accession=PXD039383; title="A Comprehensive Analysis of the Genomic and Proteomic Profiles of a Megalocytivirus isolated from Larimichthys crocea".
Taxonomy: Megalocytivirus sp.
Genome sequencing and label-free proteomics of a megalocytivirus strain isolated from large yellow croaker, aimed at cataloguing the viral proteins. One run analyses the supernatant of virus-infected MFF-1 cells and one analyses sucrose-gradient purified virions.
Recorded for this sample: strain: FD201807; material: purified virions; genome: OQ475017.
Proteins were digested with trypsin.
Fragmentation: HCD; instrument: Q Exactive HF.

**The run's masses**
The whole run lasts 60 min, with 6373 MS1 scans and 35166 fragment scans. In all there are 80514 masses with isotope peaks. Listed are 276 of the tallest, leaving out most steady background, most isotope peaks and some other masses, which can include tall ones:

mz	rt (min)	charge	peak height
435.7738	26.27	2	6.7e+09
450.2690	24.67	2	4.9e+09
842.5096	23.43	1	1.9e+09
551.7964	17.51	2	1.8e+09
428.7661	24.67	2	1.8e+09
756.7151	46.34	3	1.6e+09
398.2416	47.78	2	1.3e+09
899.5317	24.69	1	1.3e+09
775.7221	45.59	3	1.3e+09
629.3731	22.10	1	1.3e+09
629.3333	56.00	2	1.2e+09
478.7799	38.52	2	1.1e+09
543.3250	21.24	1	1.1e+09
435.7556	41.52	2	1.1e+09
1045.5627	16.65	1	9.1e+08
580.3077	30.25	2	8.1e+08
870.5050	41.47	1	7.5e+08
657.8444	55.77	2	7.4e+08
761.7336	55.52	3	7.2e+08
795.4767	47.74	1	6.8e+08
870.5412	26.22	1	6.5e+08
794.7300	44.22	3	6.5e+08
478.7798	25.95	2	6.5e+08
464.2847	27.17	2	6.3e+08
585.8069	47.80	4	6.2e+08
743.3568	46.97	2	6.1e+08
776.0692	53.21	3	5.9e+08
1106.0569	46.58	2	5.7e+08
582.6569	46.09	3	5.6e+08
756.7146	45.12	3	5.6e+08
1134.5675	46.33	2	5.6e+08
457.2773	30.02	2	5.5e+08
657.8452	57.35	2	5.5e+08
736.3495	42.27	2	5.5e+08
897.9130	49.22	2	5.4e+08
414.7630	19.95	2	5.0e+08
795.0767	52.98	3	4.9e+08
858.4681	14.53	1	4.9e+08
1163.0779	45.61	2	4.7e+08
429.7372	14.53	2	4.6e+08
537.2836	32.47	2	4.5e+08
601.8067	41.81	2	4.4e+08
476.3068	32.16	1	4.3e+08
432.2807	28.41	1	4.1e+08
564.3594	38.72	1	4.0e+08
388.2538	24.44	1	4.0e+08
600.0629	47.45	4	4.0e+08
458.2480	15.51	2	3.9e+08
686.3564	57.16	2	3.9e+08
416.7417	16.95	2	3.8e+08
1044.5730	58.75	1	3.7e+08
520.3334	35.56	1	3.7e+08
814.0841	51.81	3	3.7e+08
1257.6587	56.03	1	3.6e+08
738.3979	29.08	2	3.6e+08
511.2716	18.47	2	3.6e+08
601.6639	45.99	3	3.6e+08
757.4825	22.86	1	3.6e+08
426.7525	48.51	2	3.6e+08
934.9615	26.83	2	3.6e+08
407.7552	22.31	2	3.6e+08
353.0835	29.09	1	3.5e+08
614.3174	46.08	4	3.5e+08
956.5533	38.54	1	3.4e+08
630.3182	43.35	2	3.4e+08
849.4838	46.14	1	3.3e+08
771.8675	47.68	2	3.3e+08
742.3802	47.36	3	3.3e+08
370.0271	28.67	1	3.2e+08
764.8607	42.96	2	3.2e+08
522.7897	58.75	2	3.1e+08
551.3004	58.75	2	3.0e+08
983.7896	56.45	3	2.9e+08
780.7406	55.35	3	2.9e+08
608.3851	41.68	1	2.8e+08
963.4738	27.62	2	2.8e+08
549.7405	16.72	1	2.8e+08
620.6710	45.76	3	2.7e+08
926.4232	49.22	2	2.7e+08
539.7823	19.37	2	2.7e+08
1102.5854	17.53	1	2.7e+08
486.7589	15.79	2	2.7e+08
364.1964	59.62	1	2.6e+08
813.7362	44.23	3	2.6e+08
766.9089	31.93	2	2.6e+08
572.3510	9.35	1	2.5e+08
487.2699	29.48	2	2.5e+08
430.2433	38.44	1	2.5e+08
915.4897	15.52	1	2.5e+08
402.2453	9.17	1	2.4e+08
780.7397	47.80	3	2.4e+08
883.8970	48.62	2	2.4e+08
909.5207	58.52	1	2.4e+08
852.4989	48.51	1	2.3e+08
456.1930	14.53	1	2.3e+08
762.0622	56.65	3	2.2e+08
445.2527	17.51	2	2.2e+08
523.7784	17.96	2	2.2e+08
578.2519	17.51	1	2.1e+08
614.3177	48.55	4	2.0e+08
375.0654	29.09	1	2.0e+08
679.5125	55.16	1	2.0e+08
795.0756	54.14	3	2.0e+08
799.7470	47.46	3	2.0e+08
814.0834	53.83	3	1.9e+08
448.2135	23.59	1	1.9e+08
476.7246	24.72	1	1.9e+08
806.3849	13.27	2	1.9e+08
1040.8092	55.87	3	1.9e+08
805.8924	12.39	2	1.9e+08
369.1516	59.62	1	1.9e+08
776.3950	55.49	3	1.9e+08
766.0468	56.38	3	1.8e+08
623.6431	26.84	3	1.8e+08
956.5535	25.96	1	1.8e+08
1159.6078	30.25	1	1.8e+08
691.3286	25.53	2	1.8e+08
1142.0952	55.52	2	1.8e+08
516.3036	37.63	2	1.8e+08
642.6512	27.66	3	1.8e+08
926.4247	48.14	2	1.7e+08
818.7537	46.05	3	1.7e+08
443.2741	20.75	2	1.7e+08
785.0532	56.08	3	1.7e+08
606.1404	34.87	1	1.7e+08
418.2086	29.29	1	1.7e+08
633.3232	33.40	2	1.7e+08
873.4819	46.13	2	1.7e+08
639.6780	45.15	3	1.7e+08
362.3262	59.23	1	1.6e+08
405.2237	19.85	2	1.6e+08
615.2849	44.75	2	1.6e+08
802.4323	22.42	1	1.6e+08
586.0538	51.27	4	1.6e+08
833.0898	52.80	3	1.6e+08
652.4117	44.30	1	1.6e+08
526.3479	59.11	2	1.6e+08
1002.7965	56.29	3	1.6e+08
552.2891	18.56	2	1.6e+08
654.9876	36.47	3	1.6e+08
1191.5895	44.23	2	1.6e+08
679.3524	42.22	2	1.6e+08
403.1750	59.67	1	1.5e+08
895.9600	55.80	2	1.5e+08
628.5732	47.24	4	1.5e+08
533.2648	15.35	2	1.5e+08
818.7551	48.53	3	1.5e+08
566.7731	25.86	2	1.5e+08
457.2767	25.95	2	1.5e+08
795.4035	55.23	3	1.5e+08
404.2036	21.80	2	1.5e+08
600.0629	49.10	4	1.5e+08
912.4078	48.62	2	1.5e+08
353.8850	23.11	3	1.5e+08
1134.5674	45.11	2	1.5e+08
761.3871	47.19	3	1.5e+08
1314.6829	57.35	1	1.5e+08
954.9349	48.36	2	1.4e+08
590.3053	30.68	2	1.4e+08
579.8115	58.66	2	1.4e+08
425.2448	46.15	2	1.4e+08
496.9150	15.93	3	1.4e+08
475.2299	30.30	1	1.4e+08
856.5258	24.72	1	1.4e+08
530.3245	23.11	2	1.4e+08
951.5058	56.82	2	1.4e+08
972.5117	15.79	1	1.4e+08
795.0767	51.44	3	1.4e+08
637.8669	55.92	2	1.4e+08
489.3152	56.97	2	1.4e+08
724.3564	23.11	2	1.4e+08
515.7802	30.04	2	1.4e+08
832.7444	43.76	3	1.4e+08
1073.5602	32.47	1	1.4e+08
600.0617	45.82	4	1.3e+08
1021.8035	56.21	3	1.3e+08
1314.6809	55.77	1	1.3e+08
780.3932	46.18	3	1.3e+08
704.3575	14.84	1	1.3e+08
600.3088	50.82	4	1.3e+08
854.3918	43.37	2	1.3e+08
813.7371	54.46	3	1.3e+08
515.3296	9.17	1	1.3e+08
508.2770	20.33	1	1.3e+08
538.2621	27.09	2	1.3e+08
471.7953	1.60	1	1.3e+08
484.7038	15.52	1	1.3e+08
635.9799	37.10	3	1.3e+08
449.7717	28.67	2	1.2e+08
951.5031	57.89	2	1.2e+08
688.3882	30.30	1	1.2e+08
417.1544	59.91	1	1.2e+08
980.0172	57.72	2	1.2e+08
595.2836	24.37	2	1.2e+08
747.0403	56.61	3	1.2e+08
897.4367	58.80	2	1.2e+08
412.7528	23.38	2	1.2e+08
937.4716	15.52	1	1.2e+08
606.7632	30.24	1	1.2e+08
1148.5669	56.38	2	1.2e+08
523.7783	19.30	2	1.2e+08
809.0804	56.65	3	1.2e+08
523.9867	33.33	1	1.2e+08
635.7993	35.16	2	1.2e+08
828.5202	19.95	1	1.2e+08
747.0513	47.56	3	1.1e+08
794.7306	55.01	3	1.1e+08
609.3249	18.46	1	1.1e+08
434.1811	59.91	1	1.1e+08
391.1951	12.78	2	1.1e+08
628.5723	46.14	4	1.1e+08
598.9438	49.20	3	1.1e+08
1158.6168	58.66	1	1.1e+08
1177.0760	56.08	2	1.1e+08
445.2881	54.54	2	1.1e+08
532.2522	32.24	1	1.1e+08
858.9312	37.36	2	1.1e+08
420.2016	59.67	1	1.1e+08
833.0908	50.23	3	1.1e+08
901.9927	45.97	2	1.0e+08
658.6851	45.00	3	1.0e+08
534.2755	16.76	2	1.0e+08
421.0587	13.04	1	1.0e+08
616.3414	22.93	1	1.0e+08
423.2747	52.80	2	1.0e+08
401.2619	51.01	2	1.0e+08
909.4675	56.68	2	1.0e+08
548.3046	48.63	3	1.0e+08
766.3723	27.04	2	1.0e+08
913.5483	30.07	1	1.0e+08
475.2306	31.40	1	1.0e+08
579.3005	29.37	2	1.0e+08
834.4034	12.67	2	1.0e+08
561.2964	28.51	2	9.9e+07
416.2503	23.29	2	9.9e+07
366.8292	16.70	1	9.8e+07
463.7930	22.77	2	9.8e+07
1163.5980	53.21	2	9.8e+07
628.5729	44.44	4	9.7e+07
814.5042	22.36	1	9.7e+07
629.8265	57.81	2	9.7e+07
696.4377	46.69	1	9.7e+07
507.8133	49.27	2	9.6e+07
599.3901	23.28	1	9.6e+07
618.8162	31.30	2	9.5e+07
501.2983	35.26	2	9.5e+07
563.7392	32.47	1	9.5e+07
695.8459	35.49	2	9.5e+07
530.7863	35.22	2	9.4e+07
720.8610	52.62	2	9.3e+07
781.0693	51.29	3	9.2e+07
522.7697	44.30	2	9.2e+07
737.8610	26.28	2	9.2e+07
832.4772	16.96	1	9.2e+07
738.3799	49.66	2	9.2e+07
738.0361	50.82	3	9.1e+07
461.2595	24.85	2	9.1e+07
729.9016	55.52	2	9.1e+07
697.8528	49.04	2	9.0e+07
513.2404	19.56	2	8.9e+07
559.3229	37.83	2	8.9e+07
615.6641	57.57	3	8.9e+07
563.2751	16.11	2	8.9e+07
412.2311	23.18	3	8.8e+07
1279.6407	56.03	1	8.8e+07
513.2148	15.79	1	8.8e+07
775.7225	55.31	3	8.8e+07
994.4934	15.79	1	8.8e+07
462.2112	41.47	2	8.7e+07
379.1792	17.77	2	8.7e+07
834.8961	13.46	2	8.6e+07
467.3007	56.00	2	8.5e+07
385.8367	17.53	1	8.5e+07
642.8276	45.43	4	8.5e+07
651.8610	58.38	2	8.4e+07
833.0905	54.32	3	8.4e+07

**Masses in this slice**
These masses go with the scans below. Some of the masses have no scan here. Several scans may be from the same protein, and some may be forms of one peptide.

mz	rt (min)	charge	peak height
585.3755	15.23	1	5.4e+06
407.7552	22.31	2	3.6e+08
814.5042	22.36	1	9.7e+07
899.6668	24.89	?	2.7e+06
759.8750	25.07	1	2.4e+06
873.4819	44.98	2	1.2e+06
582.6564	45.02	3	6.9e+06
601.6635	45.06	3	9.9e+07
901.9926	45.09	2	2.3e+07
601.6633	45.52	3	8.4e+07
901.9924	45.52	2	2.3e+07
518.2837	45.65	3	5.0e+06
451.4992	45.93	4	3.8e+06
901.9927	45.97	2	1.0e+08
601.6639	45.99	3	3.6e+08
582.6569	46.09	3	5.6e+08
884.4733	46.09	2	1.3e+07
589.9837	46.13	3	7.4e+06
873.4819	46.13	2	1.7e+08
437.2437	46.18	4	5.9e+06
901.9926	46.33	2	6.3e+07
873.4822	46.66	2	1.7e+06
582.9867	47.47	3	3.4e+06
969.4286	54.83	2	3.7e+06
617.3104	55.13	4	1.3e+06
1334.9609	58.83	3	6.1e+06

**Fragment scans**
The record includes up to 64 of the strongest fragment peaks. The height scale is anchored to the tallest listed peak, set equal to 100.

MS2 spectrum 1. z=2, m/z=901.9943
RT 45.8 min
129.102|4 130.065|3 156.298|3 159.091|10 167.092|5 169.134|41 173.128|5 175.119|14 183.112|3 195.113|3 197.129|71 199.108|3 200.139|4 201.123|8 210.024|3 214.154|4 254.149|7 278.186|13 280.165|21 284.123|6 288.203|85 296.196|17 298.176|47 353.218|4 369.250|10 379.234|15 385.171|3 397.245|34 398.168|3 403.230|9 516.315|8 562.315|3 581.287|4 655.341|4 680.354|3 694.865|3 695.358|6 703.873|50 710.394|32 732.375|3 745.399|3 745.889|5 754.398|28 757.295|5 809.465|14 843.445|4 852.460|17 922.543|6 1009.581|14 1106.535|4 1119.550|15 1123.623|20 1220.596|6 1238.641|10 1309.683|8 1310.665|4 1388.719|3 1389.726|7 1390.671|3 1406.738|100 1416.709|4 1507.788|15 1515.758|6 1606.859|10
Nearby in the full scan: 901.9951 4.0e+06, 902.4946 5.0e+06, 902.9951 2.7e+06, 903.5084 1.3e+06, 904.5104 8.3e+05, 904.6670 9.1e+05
Assigned peaks: a2 (169.134), internal VT-CO (173.128), y1 (175.119), internal VT-H2O (183.112), b2 (197.129), internal TP (199.108), internal VT (201.123), b3-H2O (278.186), internal PVT-H2O (280.165), internal PAD (284.123), y2 (288.203), b3 (296.196), internal PVT (298.176), a4 (369.250), b4-H2O (379.234), internal TPAD (385.171), b4 (397.245), internal PADN (398.168), y3 (403.230), y4 (516.315), y9 2+ (562.315), y11 2+ (655.341), b7 (680.354), y12-H2O 2+ (694.865), y12-NH3 2+ (695.358), y12 2+ (703.873), y5 (710.394), y13-H2O 2+ (745.399), y13-NH3 2+ (745.889), y13 2+ (754.398), y6 (809.465), y15-H2O 2+ (843.445), y15 2+ (852.460), y7 (922.543), y8 (1009.581), y9 (1123.623), y10 (1238.641), y11 (1309.683), y12-H2O (1388.719), y12-NH3 (1389.726), y12 (1406.738), y13 (1507.788), y14 (1606.859)
Suggested sequence: VPVTPADNSLVH(cam)LDLR 75% / none of these 25%
Source protein: a variant or close relative of Major capsid protein (A0A4P8GCU1), if the peptide is right

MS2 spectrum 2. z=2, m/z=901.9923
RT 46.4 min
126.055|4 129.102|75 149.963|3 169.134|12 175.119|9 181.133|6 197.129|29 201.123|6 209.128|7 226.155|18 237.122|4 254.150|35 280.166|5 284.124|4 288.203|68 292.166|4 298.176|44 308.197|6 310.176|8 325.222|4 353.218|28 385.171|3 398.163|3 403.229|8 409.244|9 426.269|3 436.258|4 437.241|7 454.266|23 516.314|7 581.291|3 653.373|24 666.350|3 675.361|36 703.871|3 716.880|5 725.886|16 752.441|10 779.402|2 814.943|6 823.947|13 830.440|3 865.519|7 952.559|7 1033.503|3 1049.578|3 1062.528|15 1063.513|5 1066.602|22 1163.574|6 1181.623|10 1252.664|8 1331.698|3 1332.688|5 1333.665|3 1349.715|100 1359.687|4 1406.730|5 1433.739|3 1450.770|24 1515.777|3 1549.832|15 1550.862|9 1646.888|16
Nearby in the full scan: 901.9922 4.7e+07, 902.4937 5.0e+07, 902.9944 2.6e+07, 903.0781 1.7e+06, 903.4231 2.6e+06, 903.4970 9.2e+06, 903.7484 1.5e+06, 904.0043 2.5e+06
Assigned peaks: a1 (129.102), internal PV-CO (169.134), y1 (175.119), internal PV (197.129), internal VT (201.123), a2 (226.155), b2 (254.150), internal PVT-H2O (280.166), internal PAD (284.124), y2 (288.203), internal PVT (298.176), a3 (325.222), b3 (353.218), internal TPAD (385.171), y3 (403.229), a4 (426.269), b4-H2O (436.258), b4 (454.266), y4 (516.314), internal PVTPAD (581.291), y5 (653.373), y12-H2O 2+ (666.350), y12 2+ (675.361), y13-H2O 2+ (716.880), y13 2+ (725.886), y6 (752.441), b15 2+ (814.943), y15 2+ (823.947), y7 (865.519), y8 (952.559), y9-NH3 (1049.578), y9 (1066.602), y10 (1181.623), y11 (1252.664), y12-H2O (1331.698), y12-NH3 (1332.688), y12 (1349.715), y13-NH3 (1433.739), y13 (1450.770), b14 (1515.777), y14 (1549.832), y15 (1646.888)
Suggested sequence: (cam)-VPVTPADNSLVHLDLR 85% / none of these 15%
Source protein: a variant or close relative of Major capsid protein (A0A4P8GCU1)

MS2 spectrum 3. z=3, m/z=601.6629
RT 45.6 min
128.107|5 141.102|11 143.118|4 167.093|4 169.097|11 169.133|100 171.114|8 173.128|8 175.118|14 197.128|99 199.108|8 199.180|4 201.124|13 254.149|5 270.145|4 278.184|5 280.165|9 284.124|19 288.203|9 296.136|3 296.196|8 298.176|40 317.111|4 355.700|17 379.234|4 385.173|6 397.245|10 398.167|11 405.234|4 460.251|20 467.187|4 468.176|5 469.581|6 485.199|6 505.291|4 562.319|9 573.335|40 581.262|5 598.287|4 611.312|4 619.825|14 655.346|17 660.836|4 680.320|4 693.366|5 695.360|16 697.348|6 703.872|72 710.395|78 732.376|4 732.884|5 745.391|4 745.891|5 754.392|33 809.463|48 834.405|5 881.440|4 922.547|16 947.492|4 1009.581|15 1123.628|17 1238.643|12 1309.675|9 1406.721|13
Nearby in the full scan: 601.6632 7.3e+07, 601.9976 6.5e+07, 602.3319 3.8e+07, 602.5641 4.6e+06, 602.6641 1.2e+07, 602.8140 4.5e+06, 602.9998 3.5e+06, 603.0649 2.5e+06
Assigned peaks: internal PA-CO (141.102), internal PA (169.097), a2 (169.133), internal TP-CO (171.114), internal VT-CO (173.128), y1 (175.118), b2 (197.128), internal TP (199.108), internal VT (201.124), internal TPA (270.145), b3-H2O (278.184), internal PVT-H2O (280.165), internal PAD (284.124), y2 (288.203), b3 (296.196), internal PVT (298.176), internal DNS (317.111), y5 2+ (355.700), b4-H2O (379.234), internal TPAD (385.173), b4 (397.245), internal PADN (398.167), y6 2+ (405.234), y3 (460.251), internal PADNS (485.199), y8 2+ (505.291), y9 2+ (562.319), y4 (573.335), y10-NH3 2+ (611.312), y10 2+ (619.825), y11 2+ (655.346), y5-NH3 (693.366), y12-NH3 2+ (695.360), y12 2+ (703.872), y5 (710.395), y13-H2O 2+ (745.391), y13-NH3 2+ (745.891), y13 2+ (754.392), y6 (809.463), b9 (881.440), y7 (922.547), y8 (1009.581), y9 (1123.628), y10 (1238.643), y11 (1309.675), y12 (1406.721)
Suggested sequence: VPVTPADNSLVHLD(cam)LR 90%
Source protein: a variant or close relative of Major capsid protein (A0A4P8GCU1)

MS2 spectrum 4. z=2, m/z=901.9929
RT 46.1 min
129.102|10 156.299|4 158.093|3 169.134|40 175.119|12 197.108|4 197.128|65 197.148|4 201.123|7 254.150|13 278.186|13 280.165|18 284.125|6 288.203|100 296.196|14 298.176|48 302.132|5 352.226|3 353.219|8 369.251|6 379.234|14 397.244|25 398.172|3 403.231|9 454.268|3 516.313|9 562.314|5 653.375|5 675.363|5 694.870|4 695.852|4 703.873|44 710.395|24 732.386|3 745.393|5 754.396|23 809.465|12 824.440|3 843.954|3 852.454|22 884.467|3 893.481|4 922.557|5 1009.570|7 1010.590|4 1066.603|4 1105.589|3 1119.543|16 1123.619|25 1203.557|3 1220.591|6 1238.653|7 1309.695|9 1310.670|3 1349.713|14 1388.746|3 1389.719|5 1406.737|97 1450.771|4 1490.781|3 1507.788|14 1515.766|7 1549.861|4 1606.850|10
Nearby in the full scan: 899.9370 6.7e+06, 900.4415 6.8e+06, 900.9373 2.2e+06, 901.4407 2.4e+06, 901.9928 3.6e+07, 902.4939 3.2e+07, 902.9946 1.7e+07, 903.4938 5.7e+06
Same precursor as scan 2 and at about the same time. A modification may sit on another residue here, which would move the fragments between the two sites. Shared peaks include scan 2's b14, y1, y2, y3 and y4.
Assigned peaks: y1-NH3 (158.093), a2 (169.134), y1 (175.119), b2 (197.128), internal VT (201.123), b3-H2O (278.186), internal PVT-H2O (280.165), internal PAD (284.125), y2 (288.203), b3 (296.196), internal PVT (298.176), a4 (369.251), b4-H2O (379.234), b4 (397.244), y3 (403.231), y4 (516.313), y9 2+ (562.314), y12-H2O 2+ (694.870), y12 2+ (703.873), y5 (710.395), y13-H2O 2+ (745.393), y13 2+ (754.396), y6 (809.465), y15-NH3 2+ (843.954), y15 2+ (852.454), precursor-NH3 2+ (893.481), y7 (922.557), y8 (1009.570), y9 (1123.619), y10 (1238.653), y11 (1309.695), y12-H2O (1388.746), y12-NH3 (1389.719), y12 (1406.737), y13 (1507.788), b14 (1515.766), y14 (1606.850)
Suggested sequence: VPVTPADNSLVH(cam)LDLR 75% / none of these 25%
Source protein: a variant or close relative of Major capsid protein (A0A4P8GCU1), if the peptide is right

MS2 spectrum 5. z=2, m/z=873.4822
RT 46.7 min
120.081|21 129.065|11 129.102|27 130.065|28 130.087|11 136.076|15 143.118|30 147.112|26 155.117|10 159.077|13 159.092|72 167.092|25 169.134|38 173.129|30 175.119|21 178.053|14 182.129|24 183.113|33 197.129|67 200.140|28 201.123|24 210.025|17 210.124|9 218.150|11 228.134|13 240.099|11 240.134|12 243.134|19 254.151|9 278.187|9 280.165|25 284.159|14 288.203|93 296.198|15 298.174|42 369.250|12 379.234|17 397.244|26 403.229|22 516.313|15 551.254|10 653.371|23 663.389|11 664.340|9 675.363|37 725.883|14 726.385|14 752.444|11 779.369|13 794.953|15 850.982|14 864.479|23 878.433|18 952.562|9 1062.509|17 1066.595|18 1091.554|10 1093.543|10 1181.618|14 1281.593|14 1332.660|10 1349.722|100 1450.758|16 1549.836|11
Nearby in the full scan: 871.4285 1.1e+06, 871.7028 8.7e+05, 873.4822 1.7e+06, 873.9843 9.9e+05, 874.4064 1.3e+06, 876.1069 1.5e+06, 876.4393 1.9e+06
Against scan 3, the neutral mass is about 57.02 Da lighter. Shared peaks include scan 3's b2, b3, b4, y1 and y2. Shifted by that mass: scan 3's y3 to 403.229, y4 to 516.313, y5 to 653.371, y6 to 752.444, y8 to 952.562.
Assigned peaks: a2 (169.134), internal VT-CO (173.129), y1 (175.119), internal VT-H2O (183.113), b2 (197.129), internal VT (201.123), b3-H2O (278.187), internal PVT-H2O (280.165), y2 (288.203), b3 (296.198), internal PVT (298.174), a4 (369.250), b4-H2O (379.234), b4 (397.244), y3 (403.229), y4 (516.313), y5 (653.371), y12 2+ (675.363), y13 2+ (725.883), y13 2+ 13C (726.385), y6 (752.444), precursor-H2O 2+ (864.479), y8 (952.562), y9 (1066.595), y10 (1181.618), y12 (1349.722), y13 (1450.758), y14 (1549.836)
Suggested sequence: VPVTPADNSLVHLDLR 99%
Source protein: a variant or close relative of Major capsid protein (A0A4P8GCU1)

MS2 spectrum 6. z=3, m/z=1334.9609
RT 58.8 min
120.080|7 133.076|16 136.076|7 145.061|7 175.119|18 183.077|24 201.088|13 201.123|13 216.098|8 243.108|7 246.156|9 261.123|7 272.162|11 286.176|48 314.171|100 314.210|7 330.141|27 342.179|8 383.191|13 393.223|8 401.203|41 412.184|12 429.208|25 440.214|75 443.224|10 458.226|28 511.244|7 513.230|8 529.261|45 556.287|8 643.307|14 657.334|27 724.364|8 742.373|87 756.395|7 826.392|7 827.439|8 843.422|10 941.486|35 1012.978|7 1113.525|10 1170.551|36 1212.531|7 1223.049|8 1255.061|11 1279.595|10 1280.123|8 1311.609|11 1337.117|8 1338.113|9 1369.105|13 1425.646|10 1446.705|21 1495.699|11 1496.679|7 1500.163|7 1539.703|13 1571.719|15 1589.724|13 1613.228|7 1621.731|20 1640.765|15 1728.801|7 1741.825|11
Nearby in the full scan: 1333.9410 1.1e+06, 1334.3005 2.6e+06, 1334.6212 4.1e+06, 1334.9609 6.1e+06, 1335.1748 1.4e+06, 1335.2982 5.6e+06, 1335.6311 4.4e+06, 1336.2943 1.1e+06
Assigned peaks: imm. F (120.080), imm. Y (136.076), y1 (175.119), y2 (246.156), y3 (393.223), y4 (556.287), y5 (657.334), y6 (756.395), y7 (827.439), y8 (941.486), y10 (1113.525), y11 (1170.551), y13 (1446.705)
Suggested sequence: MSAISGANVTSGFIDISAFDAMETHLYGGDNAVTYFAR picked at isotope +3 85% / MSAISGAN(deam)VTSGFIDISAFDAMETHLYGGDNAVTYFAR picked at isotope +2 5%
Deamidation and a 13C precursor both add about 1 Da.
Source protein: Major capsid protein (A0A4P8GCU1)

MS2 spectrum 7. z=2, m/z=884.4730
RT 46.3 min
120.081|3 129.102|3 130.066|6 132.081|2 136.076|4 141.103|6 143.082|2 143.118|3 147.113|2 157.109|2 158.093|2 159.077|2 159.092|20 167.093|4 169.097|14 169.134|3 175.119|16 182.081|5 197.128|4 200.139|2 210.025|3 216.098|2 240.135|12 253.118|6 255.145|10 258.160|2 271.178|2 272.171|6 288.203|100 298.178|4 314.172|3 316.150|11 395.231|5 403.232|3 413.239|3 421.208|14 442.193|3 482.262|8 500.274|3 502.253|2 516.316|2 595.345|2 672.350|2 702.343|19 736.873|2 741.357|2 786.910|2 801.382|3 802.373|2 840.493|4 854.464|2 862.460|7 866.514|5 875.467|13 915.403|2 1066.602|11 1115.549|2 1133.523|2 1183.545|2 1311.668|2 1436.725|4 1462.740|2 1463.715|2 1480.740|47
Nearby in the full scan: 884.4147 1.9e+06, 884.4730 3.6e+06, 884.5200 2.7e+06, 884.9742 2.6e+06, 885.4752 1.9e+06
Relative to scan 5, this peptide measures about 21.98 Da heavier. The peaks in common include scan 5's b2, y1, y2, y3, y4 and y9. Shifted by that mass, divided by the ion's charge: that scan's y13 2+ to 736.873.
Assigned peaks: internal PA-CO (141.103), y1-H2O (157.109), y1-NH3 (158.093), internal PA (169.097), a2 (169.134), y1 (175.119), b2 (197.128), y2-NH3 (271.178), y2 (288.203), internal PVT (298.178), internal PVTP (395.231), y3 (403.232), y4 (516.316), b7 (702.343), y13 2+ (736.873), precursor-H2O 2+ (875.467), y9 (1066.602), b14-H2O (1462.740), b14-NH3 (1463.715), b14 (1480.740)
Suggested sequence: VPVTPADNSLVHLDLR with a sodium ion in place of a proton (+21.982 Da); the site is not settled 90%
Source protein: a variant or close relative of Major capsid protein (A0A4P8GCU1)

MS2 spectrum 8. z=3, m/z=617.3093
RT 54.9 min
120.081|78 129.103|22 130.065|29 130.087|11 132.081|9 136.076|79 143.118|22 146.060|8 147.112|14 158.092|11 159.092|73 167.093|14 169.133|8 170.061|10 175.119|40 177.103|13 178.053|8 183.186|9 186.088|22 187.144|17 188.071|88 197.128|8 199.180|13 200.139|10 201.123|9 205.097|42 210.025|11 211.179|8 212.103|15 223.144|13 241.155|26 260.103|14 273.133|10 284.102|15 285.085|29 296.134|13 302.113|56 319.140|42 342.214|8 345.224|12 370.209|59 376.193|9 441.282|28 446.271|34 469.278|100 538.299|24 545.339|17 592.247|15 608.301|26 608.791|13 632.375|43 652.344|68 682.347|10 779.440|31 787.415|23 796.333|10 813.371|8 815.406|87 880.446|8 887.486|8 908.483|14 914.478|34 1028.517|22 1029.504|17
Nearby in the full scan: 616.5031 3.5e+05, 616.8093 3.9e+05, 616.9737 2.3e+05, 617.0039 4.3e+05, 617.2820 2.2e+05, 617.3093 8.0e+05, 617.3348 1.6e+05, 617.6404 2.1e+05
Assigned peaks: imm. F (120.081), y1-NH3 (158.092), y1 (175.119), b2-H2O (212.103), b6-H2O 2+ (296.134), internal NFG (319.140), y3 (345.224), y4 (446.271), y5 (545.339), b6-NH3 (592.247), y6 (632.375), y7 (779.440), b8-NH3 (796.333), y8 (908.483)
Suggested sequence: QTGHANFGQEFSVTVAR picked at isotope +1 98%
Source protein: Major capsid protein (A0A4P8GCU1)

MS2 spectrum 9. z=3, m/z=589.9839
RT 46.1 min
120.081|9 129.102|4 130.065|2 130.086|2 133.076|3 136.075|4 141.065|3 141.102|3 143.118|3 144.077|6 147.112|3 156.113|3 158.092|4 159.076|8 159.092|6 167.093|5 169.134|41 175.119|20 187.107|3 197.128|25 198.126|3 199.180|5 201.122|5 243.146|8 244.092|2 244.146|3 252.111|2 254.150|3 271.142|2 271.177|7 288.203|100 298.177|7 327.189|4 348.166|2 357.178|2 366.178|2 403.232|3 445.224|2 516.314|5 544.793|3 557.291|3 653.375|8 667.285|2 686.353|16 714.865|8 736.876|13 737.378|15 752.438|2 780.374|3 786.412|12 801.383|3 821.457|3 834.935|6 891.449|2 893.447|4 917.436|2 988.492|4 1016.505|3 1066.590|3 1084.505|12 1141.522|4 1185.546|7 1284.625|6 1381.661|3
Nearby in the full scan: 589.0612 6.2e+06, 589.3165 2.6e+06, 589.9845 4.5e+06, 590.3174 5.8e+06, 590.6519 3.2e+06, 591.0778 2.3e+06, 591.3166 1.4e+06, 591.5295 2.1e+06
Same neutral mass as scan 7, in a different charge state and at about the same time. The peaks in common include scan 7's b2, y1, y2, y3, y4, y9 and y13 2+.
Assigned peaks: y1-NH3 (158.092), a2 (169.134), y1 (175.119), b2 (197.128), internal VT (201.122), y2-NH3 (271.177), y2 (288.203), internal PVT (298.177), y5 2+ (327.189), internal HLD (366.178), y3 (403.232), y4 (516.314), y5 (653.375), y12 2+ (686.353), y13 2+ (736.876), y13 2+ 13C (737.378), y6 (752.438), y14 2+ (786.412), y15 2+ (834.935), b10 (1016.505), y9 (1066.590)
Suggested sequence: VPVTPADNSLVHLDLR with a sodium ion in place of a proton (+21.982 Da) (unlocalised) 90%
Source protein: a variant or close relative of Major capsid protein (A0A4P8GCU1)

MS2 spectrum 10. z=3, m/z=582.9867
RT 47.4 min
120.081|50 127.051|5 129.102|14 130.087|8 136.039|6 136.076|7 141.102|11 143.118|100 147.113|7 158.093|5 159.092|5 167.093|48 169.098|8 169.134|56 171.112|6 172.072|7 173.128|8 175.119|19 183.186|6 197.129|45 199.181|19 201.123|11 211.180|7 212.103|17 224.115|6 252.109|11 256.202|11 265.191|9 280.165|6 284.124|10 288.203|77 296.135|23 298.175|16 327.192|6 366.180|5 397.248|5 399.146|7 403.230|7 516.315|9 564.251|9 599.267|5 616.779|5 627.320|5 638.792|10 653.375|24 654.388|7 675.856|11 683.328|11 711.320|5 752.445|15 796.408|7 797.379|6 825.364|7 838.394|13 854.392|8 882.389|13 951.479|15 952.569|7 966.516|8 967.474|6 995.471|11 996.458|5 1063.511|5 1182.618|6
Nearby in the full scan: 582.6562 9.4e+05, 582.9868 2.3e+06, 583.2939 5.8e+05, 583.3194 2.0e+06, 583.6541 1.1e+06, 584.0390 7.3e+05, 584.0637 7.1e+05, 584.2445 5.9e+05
Against scan 5, this peptide measures about 0.99 Da heavier. Shared peaks include that scan's b4, y1, y2, y3, y4, y5, y6 and y8. Shifted by that mass, divided by the ion's charge: that scan's y10 to 1182.618, y12 2+ to 675.856.
Assigned peaks: y1-NH3 (158.093), a2 (169.134), y1 (175.119), b2 (197.129), internal PVT-H2O (280.165), internal PAD (284.124), y2 (288.203), internal PVT (298.175), y5 2+ (327.192), internal HLD (366.180), b4 (397.248), y3 (403.230), y4 (516.315), internal PADN(deam)SL (599.267), y11 2+ (627.320), y5 (653.375), y12 2+ (675.856), y6 (752.445), y8 (952.569), y10 (1182.618)
Suggested sequence: VPVTPADN(deam)SLVHLDLR 95%
Source protein: a variant or close relative of Major capsid protein (A0A4P8GCU1)

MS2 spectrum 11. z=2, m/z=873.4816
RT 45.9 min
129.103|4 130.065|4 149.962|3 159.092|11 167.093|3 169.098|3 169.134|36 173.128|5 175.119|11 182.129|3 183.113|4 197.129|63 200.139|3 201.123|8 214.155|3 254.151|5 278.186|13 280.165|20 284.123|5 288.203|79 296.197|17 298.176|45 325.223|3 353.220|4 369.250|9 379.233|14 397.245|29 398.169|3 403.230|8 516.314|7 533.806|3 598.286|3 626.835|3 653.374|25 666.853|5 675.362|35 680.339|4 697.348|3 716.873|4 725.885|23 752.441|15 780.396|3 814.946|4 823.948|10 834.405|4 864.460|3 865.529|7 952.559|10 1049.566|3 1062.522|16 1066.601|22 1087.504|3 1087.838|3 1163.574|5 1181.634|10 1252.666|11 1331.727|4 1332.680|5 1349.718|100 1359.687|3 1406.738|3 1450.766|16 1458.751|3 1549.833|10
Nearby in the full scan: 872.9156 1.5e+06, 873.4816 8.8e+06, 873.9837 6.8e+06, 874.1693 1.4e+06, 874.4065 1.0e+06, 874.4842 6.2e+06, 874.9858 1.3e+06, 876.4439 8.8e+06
The same precursor as scan 5. The peaks in common include that scan's y8, y9, y10, y12, y12 2+, y13, y13 2+ and y14.
Assigned peaks: internal PA (169.098), a2 (169.134), internal VT-CO (173.128), y1 (175.119), internal VT-H2O (183.113), b2 (197.129), internal VT (201.123), b3-H2O (278.186), internal PVT-H2O (280.165), internal PAD (284.123), y2 (288.203), b3 (296.197), internal PVT (298.176), a4 (369.250), b4-H2O (379.233), b4 (397.245), internal PADN (398.169), y3 (403.230), y4 (516.314), y9 2+ (533.806), internal PADNSL (598.286), y11 2+ (626.835), y5 (653.374), y12-NH3 2+ (666.853), y12 2+ (675.362), y13 2+ (725.885), y6 (752.441), y15-H2O 2+ (814.946), y15 2+ (823.948), y7 (865.529), y8 (952.559), y9-NH3 (1049.566), y9 (1066.601), y10 (1181.634), y11 (1252.666), y12-NH3 (1332.680), y12 (1349.718), y13 (1450.766), b14 (1458.751), y14 (1549.833)
Suggested sequence: VPVTPADNSLVHLDLR 99%
Source protein: a variant or close relative of Major capsid protein (A0A4P8GCU1)

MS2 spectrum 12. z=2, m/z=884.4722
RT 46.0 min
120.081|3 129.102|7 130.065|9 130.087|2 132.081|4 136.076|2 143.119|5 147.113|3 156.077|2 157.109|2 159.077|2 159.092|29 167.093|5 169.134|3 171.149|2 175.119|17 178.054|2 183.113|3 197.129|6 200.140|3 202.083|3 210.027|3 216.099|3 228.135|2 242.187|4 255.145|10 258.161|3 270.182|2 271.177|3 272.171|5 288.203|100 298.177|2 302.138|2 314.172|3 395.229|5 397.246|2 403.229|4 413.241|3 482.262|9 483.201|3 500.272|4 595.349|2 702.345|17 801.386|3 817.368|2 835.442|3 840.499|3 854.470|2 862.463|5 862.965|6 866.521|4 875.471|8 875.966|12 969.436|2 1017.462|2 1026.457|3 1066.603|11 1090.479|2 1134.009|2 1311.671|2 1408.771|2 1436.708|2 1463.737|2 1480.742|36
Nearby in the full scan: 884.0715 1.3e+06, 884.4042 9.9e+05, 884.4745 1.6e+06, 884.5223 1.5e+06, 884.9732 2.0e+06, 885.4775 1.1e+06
Assigned peaks: y1-H2O (157.109), a2 (169.134), y1 (175.119), b2 (197.129), internal NS (202.083), y2-NH3 (271.177), y2 (288.203), internal PVT (298.177), internal PVTP (395.229), b4 (397.246), y3 (403.229), b7 (702.345), precursor-H2O 2+ (875.471), precursor-NH3 2+ (875.966), y9 (1066.603), b14 (1480.742)
Suggested sequence: VPVTPADNSLVHLDLR with a sodium ion in place of a proton (+21.982 Da) (unlocalised) 40% / none of these 60%
Source protein: a variant or close relative of Major capsid protein (A0A4P8GCU1), if the peptide is right

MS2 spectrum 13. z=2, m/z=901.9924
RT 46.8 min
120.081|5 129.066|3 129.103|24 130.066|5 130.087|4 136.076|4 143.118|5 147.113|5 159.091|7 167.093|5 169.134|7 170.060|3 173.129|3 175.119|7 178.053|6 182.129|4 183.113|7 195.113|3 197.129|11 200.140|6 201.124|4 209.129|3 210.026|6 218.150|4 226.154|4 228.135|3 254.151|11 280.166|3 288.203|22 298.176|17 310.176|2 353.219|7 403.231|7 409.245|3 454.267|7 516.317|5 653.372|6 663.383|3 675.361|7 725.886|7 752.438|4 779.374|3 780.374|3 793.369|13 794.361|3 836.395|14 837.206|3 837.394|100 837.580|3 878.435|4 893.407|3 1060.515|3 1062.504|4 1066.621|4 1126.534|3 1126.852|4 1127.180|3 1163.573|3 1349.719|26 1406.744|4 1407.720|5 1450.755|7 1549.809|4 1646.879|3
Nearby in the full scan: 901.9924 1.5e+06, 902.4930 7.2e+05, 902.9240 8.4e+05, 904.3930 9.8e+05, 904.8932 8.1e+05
The same precursor as scan 2 and at about the same time. Shared peaks include scan 2's y4, y5, y6, y12, y12 2+, y13, y13 2+ and y15.
Assigned peaks: a1 (129.103), y1 (175.119), a2 (226.154), b2 (254.151), internal PVT-H2O (280.166), y2 (288.203), internal PVT (298.176), b3 (353.219), y3 (403.231), b4 (454.267), y4 (516.317), y5 (653.372), y12 2+ (675.361), y13 2+ (725.886), y6 (752.438), y12 (1349.719), y13 (1450.755), y15 (1646.879)
Suggested sequence: (cam)-VPVTPADNSLVHLDLR 90%
Source protein: a variant or close relative of Major capsid protein (A0A4P8GCU1)

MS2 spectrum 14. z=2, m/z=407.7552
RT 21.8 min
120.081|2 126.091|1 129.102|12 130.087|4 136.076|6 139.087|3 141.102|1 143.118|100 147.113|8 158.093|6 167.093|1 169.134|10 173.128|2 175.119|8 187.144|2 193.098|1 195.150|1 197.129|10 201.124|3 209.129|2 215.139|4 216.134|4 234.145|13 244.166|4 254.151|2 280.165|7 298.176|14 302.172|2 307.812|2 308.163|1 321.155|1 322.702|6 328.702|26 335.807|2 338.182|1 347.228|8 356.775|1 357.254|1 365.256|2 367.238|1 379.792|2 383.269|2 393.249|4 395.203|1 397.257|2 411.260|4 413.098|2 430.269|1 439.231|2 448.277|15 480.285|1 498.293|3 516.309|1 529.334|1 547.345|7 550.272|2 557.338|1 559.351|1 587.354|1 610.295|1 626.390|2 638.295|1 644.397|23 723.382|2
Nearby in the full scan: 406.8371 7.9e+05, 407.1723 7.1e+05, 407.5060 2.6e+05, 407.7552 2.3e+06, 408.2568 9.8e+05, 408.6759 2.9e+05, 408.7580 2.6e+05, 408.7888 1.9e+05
Assigned peaks: y1-H2O (129.102), y1-NH3 (130.087), a1 (143.118), y1 (147.113), internal PV-CO (169.134), internal VT-CO (173.128), internal TL-CO (187.144), internal PV (197.129), internal VT (201.124), internal TL (215.139), y2-H2O (216.134), y2 (234.145), internal PVT-H2O (280.165), internal PVT (298.176), internal TLS (302.172), y6 2+ (322.702), y3 (347.228), b3 (367.238), internal PVTL (411.260), y4-H2O (430.269), y4 (448.277), internal PVTLS (498.293), y5-H2O (529.334), y5 (547.345), y6-H2O (626.390), y6 (644.397)
Suggested sequence: (cam)-LPVTLSK 90%
Source protein: Major capsid protein (A0A4P8GCU1)

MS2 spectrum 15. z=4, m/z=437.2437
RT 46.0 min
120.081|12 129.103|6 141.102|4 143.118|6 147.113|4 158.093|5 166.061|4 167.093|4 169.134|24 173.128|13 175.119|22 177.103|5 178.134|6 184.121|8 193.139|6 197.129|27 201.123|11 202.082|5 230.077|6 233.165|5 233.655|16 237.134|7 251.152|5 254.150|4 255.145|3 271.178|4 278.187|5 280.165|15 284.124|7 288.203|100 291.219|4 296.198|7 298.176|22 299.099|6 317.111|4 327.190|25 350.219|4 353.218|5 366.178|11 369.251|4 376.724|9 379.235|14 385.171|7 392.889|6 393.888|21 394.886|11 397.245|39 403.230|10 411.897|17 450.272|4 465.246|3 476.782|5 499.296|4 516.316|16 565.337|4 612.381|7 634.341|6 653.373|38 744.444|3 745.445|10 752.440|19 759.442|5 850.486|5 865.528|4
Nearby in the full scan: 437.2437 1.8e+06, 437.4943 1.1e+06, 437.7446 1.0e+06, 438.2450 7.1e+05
The same neutral mass as scan 11, in a different charge state and at about the same time. The peaks in common include scan 11's b4, y1, y2, y3, y4, y5, y6 and y7.
Assigned peaks: y1-NH3 (158.093), a2 (169.134), internal VT-CO (173.128), y1 (175.119), b2 (197.129), internal VT (201.123), internal NS (202.082), internal DN (230.077), internal VH (237.134), internal HL (251.152), y2-NH3 (271.178), b3-H2O (278.187), internal PVT-H2O (280.165), internal PAD (284.124), y2 (288.203), b3 (296.198), internal PVT (298.176), internal DNS-H2O (299.099), internal DNS (317.111), y5 2+ (327.190), internal LVH (350.219), internal HLD (366.178), a4 (369.251), y6 2+ (376.724), b4-H2O (379.235), internal TPAD (385.171), b4 (397.245), y3 (403.230), internal VHLD (465.246), y8 2+ (476.782), y4 (516.316), b6 (565.337), y5 (653.373), y6 (752.440), y7 (865.528)
Suggested sequence: VPVTPADNSLVHLDLR 99%
Source protein: a variant or close relative of Major capsid protein (A0A4P8GCU1)

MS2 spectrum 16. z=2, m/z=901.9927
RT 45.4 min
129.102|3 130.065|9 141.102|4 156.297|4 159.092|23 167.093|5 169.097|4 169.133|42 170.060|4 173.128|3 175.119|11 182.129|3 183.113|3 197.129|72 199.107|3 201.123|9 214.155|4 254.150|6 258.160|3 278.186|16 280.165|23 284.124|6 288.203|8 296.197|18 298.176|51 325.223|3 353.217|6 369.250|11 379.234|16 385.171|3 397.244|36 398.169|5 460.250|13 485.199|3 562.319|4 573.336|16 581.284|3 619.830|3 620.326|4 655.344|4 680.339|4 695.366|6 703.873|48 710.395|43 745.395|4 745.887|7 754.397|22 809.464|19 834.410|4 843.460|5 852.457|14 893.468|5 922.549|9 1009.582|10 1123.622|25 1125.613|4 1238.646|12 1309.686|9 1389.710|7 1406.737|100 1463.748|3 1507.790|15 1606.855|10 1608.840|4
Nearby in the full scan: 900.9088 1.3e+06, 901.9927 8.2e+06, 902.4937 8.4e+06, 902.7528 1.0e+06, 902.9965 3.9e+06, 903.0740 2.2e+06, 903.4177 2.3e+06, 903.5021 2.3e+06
Same neutral mass as scan 3, at another charge and at about the same time. The peaks in common include that scan's y9 2+, y10, y10 2+, y11, y11 2+, y12, y12 2+ and y13 2+.
Assigned peaks: internal PA-CO (141.102), internal PA (169.097), a2 (169.133), internal VT-CO (173.128), y1 (175.119), internal VT-H2O (183.113), b2 (197.129), internal TP (199.107), internal VT (201.123), b3-H2O (278.186), internal PVT-H2O (280.165), internal PAD (284.124), y2 (288.203), b3 (296.197), internal PVT (298.176), a4 (369.250), b4-H2O (379.234), internal TPAD (385.171), b4 (397.244), internal PADN (398.169), y3 (460.250), internal PADNS (485.199), y9 2+ (562.319), y4 (573.336), y10 2+ (619.830), y10 2+ 13C (620.326), y11 2+ (655.344), y12-NH3 2+ (695.366), y12 2+ (703.873), y5 (710.395), y13-H2O 2+ (745.395), y13-NH3 2+ (745.887), y13 2+ (754.397), y6 (809.464), y15-H2O 2+ (843.460), y15 2+ (852.457), y7 (922.549), y8 (1009.582), y9 (1123.622), y10 (1238.646), y11 (1309.686), y12-NH3 (1389.710), y12 (1406.737), y13 (1507.790), y14 (1606.855)
Suggested sequence: VPVTPADNSLVHLD(cam)LR 90%
Source protein: a variant or close relative of Major capsid protein (A0A4P8GCU1)

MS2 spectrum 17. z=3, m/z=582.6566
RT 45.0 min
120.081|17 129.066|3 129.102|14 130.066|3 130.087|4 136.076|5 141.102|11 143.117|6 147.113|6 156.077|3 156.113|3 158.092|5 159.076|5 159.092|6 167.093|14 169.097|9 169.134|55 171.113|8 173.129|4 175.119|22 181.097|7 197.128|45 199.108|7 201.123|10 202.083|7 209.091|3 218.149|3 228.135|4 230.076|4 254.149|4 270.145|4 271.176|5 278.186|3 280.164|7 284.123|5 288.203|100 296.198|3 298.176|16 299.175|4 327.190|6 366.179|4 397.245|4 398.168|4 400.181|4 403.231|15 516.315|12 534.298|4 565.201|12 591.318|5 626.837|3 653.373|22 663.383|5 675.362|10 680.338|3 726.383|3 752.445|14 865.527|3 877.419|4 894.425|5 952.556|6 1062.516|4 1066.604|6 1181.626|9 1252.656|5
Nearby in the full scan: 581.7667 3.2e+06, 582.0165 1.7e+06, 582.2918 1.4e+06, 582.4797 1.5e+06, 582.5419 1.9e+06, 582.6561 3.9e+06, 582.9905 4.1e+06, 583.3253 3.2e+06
The same neutral mass as scan 11, at another charge. The peaks in common include scan 11's y6, y7, y8, y9, y10, y11, y11 2+ and y12 2+.
Assigned peaks: internal PA-CO (141.102), y1-NH3 (158.092), internal PA (169.097), a2 (169.134), internal TP-CO (171.113), internal VT-CO (173.129), y1 (175.119), internal TP-H2O (181.097), b2 (197.128), internal TP (199.108), internal VT (201.123), internal NS (202.083), internal DN (230.076), internal TPA (270.145), y2-NH3 (271.176), b3-H2O (278.186), internal PVT-H2O (280.164), internal PAD (284.123), y2 (288.203), b3 (296.198), internal PVT (298.176), y5 2+ (327.190), internal HLD (366.179), b4 (397.245), internal PADN (398.168), y3 (403.231), y4 (516.315), y10 2+ (591.318), y11 2+ (626.837), y5 (653.373), y12 2+ (675.362), y6 (752.445), y7 (865.527), y8 (952.556), y9 (1066.604), y10 (1181.626), y11 (1252.656)
Suggested sequence: VPVTPADNSLVHLDLR 99%
Source protein: a variant or close relative of Major capsid protein (A0A4P8GCU1)

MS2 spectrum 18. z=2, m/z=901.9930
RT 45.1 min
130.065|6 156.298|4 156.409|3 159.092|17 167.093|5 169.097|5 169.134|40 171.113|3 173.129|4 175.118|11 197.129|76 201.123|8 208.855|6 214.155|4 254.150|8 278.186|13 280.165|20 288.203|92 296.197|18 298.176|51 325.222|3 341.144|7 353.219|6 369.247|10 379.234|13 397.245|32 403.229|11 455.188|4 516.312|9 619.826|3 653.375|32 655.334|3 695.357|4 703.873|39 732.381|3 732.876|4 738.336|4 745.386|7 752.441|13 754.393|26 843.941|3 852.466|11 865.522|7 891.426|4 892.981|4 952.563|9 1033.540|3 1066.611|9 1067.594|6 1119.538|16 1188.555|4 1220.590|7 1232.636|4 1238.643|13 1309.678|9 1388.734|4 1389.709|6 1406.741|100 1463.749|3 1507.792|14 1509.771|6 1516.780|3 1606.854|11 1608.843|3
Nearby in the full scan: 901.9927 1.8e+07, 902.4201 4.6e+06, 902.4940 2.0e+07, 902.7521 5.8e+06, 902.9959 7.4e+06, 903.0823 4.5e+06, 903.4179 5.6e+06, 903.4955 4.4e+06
The same precursor as scan 16 and at about the same time. A modification may sit on another residue here, which would move the fragments between the two sites. Recurring here: scan 16's y11, y11 2+, y12, y12 2+, y13, y13 2+, y14 and y15 2+.
Assigned peaks: internal PA (169.097), a2 (169.134), internal VT-CO (173.129), y1 (175.118), b2 (197.129), internal VT (201.123), b3-H2O (278.186), internal PVT-H2O (280.165), y2 (288.203), b3 (296.197), internal PVT (298.176), internal PAD(cam) (341.144), a4 (369.247), b4-H2O (379.234), b4 (397.245), y3 (403.229), internal PAD(cam)N (455.188), y4 (516.312), y10 2+ (619.826), y5 (653.375), y11 2+ (655.334), y12-NH3 2+ (695.357), y12 2+ (703.873), y13-H2O 2+ (745.386), y6 (752.441), y13 2+ (754.393), y15-NH3 2+ (843.941), y15 2+ (852.466), y7 (865.522), precursor-H2O 2+ (892.981), y8 (952.563), b10-H2O (1033.540), y9 (1066.611), y10 (1238.643), y11 (1309.678), y12-H2O (1388.734), y12-NH3 (1389.709), y12 (1406.741), y13 (1507.792), y14 (1606.854)
Suggested sequence: VPVTPAD(cam)NSLVHLDLR 90%
Source protein: a variant or close relative of Major capsid protein (A0A4P8GCU1)

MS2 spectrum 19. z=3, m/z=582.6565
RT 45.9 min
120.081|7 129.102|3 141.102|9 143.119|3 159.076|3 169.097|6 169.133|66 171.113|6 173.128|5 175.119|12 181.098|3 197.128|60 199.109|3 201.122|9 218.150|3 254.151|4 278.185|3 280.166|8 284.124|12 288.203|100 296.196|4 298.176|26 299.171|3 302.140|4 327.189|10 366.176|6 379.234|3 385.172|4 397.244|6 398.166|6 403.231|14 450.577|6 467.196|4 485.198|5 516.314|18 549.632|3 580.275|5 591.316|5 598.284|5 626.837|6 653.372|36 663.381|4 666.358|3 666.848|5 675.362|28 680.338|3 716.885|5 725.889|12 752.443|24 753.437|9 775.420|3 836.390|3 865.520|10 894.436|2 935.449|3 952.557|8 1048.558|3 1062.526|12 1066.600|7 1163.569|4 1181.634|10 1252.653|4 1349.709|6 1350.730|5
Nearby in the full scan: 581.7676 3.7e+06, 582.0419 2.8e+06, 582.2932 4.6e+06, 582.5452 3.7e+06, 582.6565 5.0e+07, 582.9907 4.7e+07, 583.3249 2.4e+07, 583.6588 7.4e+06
The same precursor as scan 17. Shared peaks include that scan's y7, y8, y9, y10, y10 2+, y11, y11 2+ and y12 2+.
Assigned peaks: internal PA-CO (141.102), internal PA (169.097), a2 (169.133), internal TP-CO (171.113), internal VT-CO (173.128), y1 (175.119), internal TP-H2O (181.098), b2 (197.128), internal TP (199.109), internal VT (201.122), b3-H2O (278.185), internal PVT-H2O (280.166), internal PAD (284.124), y2 (288.203), b3 (296.196), internal PVT (298.176), y5 2+ (327.189), internal HLD (366.176), b4-H2O (379.234), internal TPAD (385.172), b4 (397.244), internal PADN (398.166), y3 (403.231), internal PADNS (485.198), y4 (516.314), y15 3+ (549.632), y10 2+ (591.316), internal PADNSL (598.284), y11 2+ (626.837), y5 (653.372), y12-H2O 2+ (666.358), y12-NH3 2+ (666.848), y12 2+ (675.362), y13-H2O 2+ (716.885), y13 2+ (725.889), y6 (752.443), y14 2+ (775.420), y7 (865.520), y8 (952.557), y9 (1066.600), y10 (1181.634), y11 (1252.653), y12 (1349.709)
Suggested sequence: VPVTPADNSLVHLDLR 99%
Source protein: a variant or close relative of Major capsid protein (A0A4P8GCU1)

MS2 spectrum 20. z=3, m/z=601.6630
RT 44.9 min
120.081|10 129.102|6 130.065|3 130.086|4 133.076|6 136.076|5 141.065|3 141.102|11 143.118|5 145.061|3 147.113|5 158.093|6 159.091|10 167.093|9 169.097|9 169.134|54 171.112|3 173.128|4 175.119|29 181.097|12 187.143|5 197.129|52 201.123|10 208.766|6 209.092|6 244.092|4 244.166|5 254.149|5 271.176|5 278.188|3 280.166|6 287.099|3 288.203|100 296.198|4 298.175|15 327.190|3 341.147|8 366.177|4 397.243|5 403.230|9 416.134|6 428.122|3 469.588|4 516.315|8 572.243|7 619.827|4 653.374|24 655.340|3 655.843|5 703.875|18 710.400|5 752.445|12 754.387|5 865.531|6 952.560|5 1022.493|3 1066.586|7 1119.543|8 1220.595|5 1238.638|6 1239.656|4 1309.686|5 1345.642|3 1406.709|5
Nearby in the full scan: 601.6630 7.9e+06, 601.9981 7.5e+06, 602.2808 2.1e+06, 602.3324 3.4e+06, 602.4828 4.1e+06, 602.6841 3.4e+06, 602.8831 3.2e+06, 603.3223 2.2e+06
Same precursor as scan 3. A modification may sit on another residue here, which would move the fragments between the two sites. Recurring here: scan 3's y1, y2, y10, y10 2+, y11, y11 2+, y12 2+ and y13 2+.
Assigned peaks: internal PA-CO (141.102), y1-NH3 (158.093), internal PA (169.097), a2 (169.134), internal VT-CO (173.128), y1 (175.119), b2 (197.129), internal VT (201.123), internal AD(cam) (244.092), y2-NH3 (271.176), b3-H2O (278.188), internal PVT-H2O (280.166), internal D(cam)N (287.099), y2 (288.203), b3 (296.198), internal PVT (298.175), y5 2+ (327.190), internal PAD(cam) (341.147), internal HLD (366.177), b4 (397.243), y3 (403.230), y4 (516.315), y10 2+ (619.827), y5 (653.374), y11 2+ (655.340), y11 2+ 13C (655.843), y12 2+ (703.875), y6 (752.445), y13 2+ (754.387), y7 (865.531), y8 (952.560), y10 (1238.638), y11 (1309.686)
Suggested sequence: VPVTPAD(cam)NSLVHLDLR 75% / none of these 25%
Source protein: a variant or close relative of Major capsid protein (A0A4P8GCU1), if the peptide is right

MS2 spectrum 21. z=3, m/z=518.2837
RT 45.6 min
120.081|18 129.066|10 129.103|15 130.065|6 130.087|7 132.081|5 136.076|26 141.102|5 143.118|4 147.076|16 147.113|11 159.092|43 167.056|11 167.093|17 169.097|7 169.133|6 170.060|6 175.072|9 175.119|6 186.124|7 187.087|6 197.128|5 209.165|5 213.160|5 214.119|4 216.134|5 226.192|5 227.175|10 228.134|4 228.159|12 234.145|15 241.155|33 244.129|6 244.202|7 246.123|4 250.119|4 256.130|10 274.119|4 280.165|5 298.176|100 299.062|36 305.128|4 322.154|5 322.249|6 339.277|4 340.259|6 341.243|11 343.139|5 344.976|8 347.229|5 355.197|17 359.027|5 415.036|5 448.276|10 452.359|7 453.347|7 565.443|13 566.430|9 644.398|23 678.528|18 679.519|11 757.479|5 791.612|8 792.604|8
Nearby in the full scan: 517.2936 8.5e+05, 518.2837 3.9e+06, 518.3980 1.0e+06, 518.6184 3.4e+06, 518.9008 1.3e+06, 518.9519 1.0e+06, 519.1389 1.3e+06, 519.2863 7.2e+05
Against scan 14, this peptide measures about 738.33 Da heavier. The peaks in common include that scan's y1, y2, y3, y4 and y6.
Assigned peaks: y1-H2O (129.103), y1-NH3 (130.087), imm. Y (136.076), a2 (147.076), y1 (147.113), imm. W (159.092), b2 (175.072), y2-H2O (216.134), y2 (234.145), internal PVT-H2O (280.165), internal PVT (298.176), b3-H2O (343.139), y3 (347.229), y4 (448.276), y6 (644.398), y7 (757.479)
Suggested sequence: SSWYSK(cam)LPVTLSK 70% / none of these 30%
Source protein: Major capsid protein (A0A4P8GCU1), if the peptide is right

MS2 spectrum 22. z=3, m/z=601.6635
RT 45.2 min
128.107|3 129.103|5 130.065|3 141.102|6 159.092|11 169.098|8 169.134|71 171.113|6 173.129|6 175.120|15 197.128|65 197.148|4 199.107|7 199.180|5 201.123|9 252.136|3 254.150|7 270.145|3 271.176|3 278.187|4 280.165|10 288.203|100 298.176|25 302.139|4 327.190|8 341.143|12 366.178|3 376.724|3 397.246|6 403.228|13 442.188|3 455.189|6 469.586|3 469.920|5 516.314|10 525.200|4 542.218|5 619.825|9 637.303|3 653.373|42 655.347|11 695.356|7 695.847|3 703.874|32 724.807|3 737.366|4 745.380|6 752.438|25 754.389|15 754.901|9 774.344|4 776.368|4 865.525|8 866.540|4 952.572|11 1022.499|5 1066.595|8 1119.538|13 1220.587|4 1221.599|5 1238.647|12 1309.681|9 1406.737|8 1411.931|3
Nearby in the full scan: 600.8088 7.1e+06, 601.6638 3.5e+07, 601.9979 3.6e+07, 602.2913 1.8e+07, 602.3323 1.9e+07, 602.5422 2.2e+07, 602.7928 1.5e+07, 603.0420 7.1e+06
Same neutral mass as scan 2, at another charge. A modification may sit on another residue here, which would move the fragments between the two sites. Recurring here: that scan's y1, y2, y3, y4, y5, y6, y7 and y9.
Assigned peaks: internal PA-CO (141.102), internal PA (169.098), a2 (169.134), internal TP-CO (171.113), internal VT-CO (173.129), y1 (175.120), b2 (197.128), internal TP (199.107), internal VT (201.123), internal TPA-H2O (252.136), internal TPA (270.145), y2-NH3 (271.176), b3-H2O (278.187), internal PVT-H2O (280.165), y2 (288.203), internal PVT (298.176), y5 2+ (327.190), internal PAD(cam) (341.143), internal HLD (366.178), y6 2+ (376.724), b4 (397.246), y3 (403.228), internal PAD(cam)N (455.189), y4 (516.314), internal PAD(cam)NS (542.218), y10 2+ (619.825), y5 (653.373), y11 2+ (655.347), y12-NH3 2+ (695.356), y12 2+ (703.874), y6 (752.438), y7 (865.525), y9 (1066.595), y10 (1238.647), y11 (1309.681), y12 (1406.737)
Suggested sequence: VPVTPAD(cam)NSLVHLDLR 90%
Source protein: a variant or close relative of Major capsid protein (A0A4P8GCU1)

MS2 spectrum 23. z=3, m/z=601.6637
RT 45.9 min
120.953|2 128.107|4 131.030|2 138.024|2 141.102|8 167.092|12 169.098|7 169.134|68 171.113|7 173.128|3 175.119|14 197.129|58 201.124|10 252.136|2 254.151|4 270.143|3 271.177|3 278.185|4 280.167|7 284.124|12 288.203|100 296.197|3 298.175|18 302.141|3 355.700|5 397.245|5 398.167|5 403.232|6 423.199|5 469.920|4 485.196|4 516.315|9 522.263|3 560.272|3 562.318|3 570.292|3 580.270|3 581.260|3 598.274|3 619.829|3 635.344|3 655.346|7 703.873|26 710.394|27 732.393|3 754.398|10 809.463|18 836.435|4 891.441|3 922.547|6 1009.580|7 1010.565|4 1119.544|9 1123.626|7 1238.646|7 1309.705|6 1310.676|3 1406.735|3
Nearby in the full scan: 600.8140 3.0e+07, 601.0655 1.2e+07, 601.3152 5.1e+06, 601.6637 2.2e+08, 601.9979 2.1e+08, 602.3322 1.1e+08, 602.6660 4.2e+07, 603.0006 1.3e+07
Same precursor as scan 22. A modification may sit on another residue here, which would move the fragments between the two sites. Recurring here: that scan's y2, y3, y4, y10, y10 2+, y11 2+, y12 and y12 2+.
Assigned peaks: internal PA-CO (141.102), internal PA (169.098), a2 (169.134), internal VT-CO (173.128), y1 (175.119), b2 (197.129), internal VT (201.124), internal TPA-H2O (252.136), internal TPA (270.143), y2-NH3 (271.177), b3-H2O (278.185), internal PVT-H2O (280.167), internal PAD (284.124), y2 (288.203), b3 (296.197), internal PVT (298.175), y5 2+ (355.700), b4 (397.245), internal PADN (398.167), y3 (403.232), internal H(cam)LD (423.199), internal PADNS (485.196), y4 (516.315), y9 2+ (562.318), y10 2+ (619.829), y11 2+ (655.346), y12 2+ (703.873), y5 (710.394), y13 2+ (754.398), y6 (809.463), y7 (922.547), y8 (1009.580), y9 (1123.626), y10 (1238.646), y12 (1406.735)
Suggested sequence: VPVTPADNSLVH(cam)LDLR 90%
Source protein: a variant or close relative of Major capsid protein (A0A4P8GCU1)

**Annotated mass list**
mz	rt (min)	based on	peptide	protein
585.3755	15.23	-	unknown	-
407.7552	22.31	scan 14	(cam)-LPVTLSK	Major capsid protein (A0A4P8GCU1)
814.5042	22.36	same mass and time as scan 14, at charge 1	(cam)-LPVTLSK	Major capsid protein (A0A4P8GCU1)
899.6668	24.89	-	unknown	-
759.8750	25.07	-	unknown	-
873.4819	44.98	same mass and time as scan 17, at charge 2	VPVTPADNSLVHLDLR	a variant or close relative of Major capsid protein (A0A4P8GCU1)
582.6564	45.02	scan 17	VPVTPADNSLVHLDLR	a variant or close relative of Major capsid protein (A0A4P8GCU1)
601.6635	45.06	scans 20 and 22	VPVTPAD(cam)NSLVHLDLR	a variant or close relative of Major capsid protein (A0A4P8GCU1)
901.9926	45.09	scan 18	VPVTPAD(cam)NSLVHLDLR	a variant or close relative of Major capsid protein (A0A4P8GCU1)
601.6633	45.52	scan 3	VPVTPADNSLVHLD(cam)LR	a variant or close relative of Major capsid protein (A0A4P8GCU1)
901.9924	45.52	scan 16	VPVTPADNSLVHLD(cam)LR	a variant or close relative of Major capsid protein (A0A4P8GCU1)
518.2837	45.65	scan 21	SSWYSK(cam)LPVTLSK (uncertain)	Major capsid protein (A0A4P8GCU1), if the peptide is right
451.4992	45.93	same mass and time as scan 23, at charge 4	VPVTPADNSLVH(cam)LDLR	a variant or close relative of Major capsid protein (A0A4P8GCU1)
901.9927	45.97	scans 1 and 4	VPVTPADNSLVH(cam)LDLR (uncertain)	a variant or close relative of Major capsid protein (A0A4P8GCU1), if the peptide is right
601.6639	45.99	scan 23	VPVTPADNSLVH(cam)LDLR	a variant or close relative of Major capsid protein (A0A4P8GCU1)
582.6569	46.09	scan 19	VPVTPADNSLVHLDLR	a variant or close relative of Major capsid protein (A0A4P8GCU1)
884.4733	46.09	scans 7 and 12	VPVTPADNSLVHLDLR and a sodium ion in place of a proton (+21.982 Da), position not fixed by the fragments	a variant or close relative of Major capsid protein (A0A4P8GCU1)
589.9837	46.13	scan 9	VPVTPADNSLVHLDLR + a sodium ion in place of a proton (+21.982 Da) (site open)	a variant or close relative of Major capsid protein (A0A4P8GCU1)
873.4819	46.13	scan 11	VPVTPADNSLVHLDLR	a variant or close relative of Major capsid protein (A0A4P8GCU1)
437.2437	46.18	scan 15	VPVTPADNSLVHLDLR	a variant or close relative of Major capsid protein (A0A4P8GCU1)
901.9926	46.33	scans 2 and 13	(cam)-VPVTPADNSLVHLDLR	a variant or close relative of Major capsid protein (A0A4P8GCU1)
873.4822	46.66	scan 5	VPVTPADNSLVHLDLR	a variant or close relative of Major capsid protein (A0A4P8GCU1)
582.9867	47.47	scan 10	VPVTPADN(deam)SLVHLDLR	a variant or close relative of Major capsid protein (A0A4P8GCU1)
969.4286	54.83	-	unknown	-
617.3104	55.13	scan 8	QTGHANFGQEFSVTVAR picked at isotope +1	Major capsid protein (A0A4P8GCU1)
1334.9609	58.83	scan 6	MSAISGANVTSGFIDISAFDAMETHLYGGDNAVTYFAR picked at isotope +3	Major capsid protein (A0A4P8GCU1)

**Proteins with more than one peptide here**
- Scans 2, 3, 5, 6, 7, 8, 9, 10, 11, 13, 14, 15, 16, 17, 18, 19, 22 and 23: 4 peptides of Major capsid protein (A0A4P8GCU1) or of its close relatives. Scans 1, 4, 12, 20 and 21 may belong here too.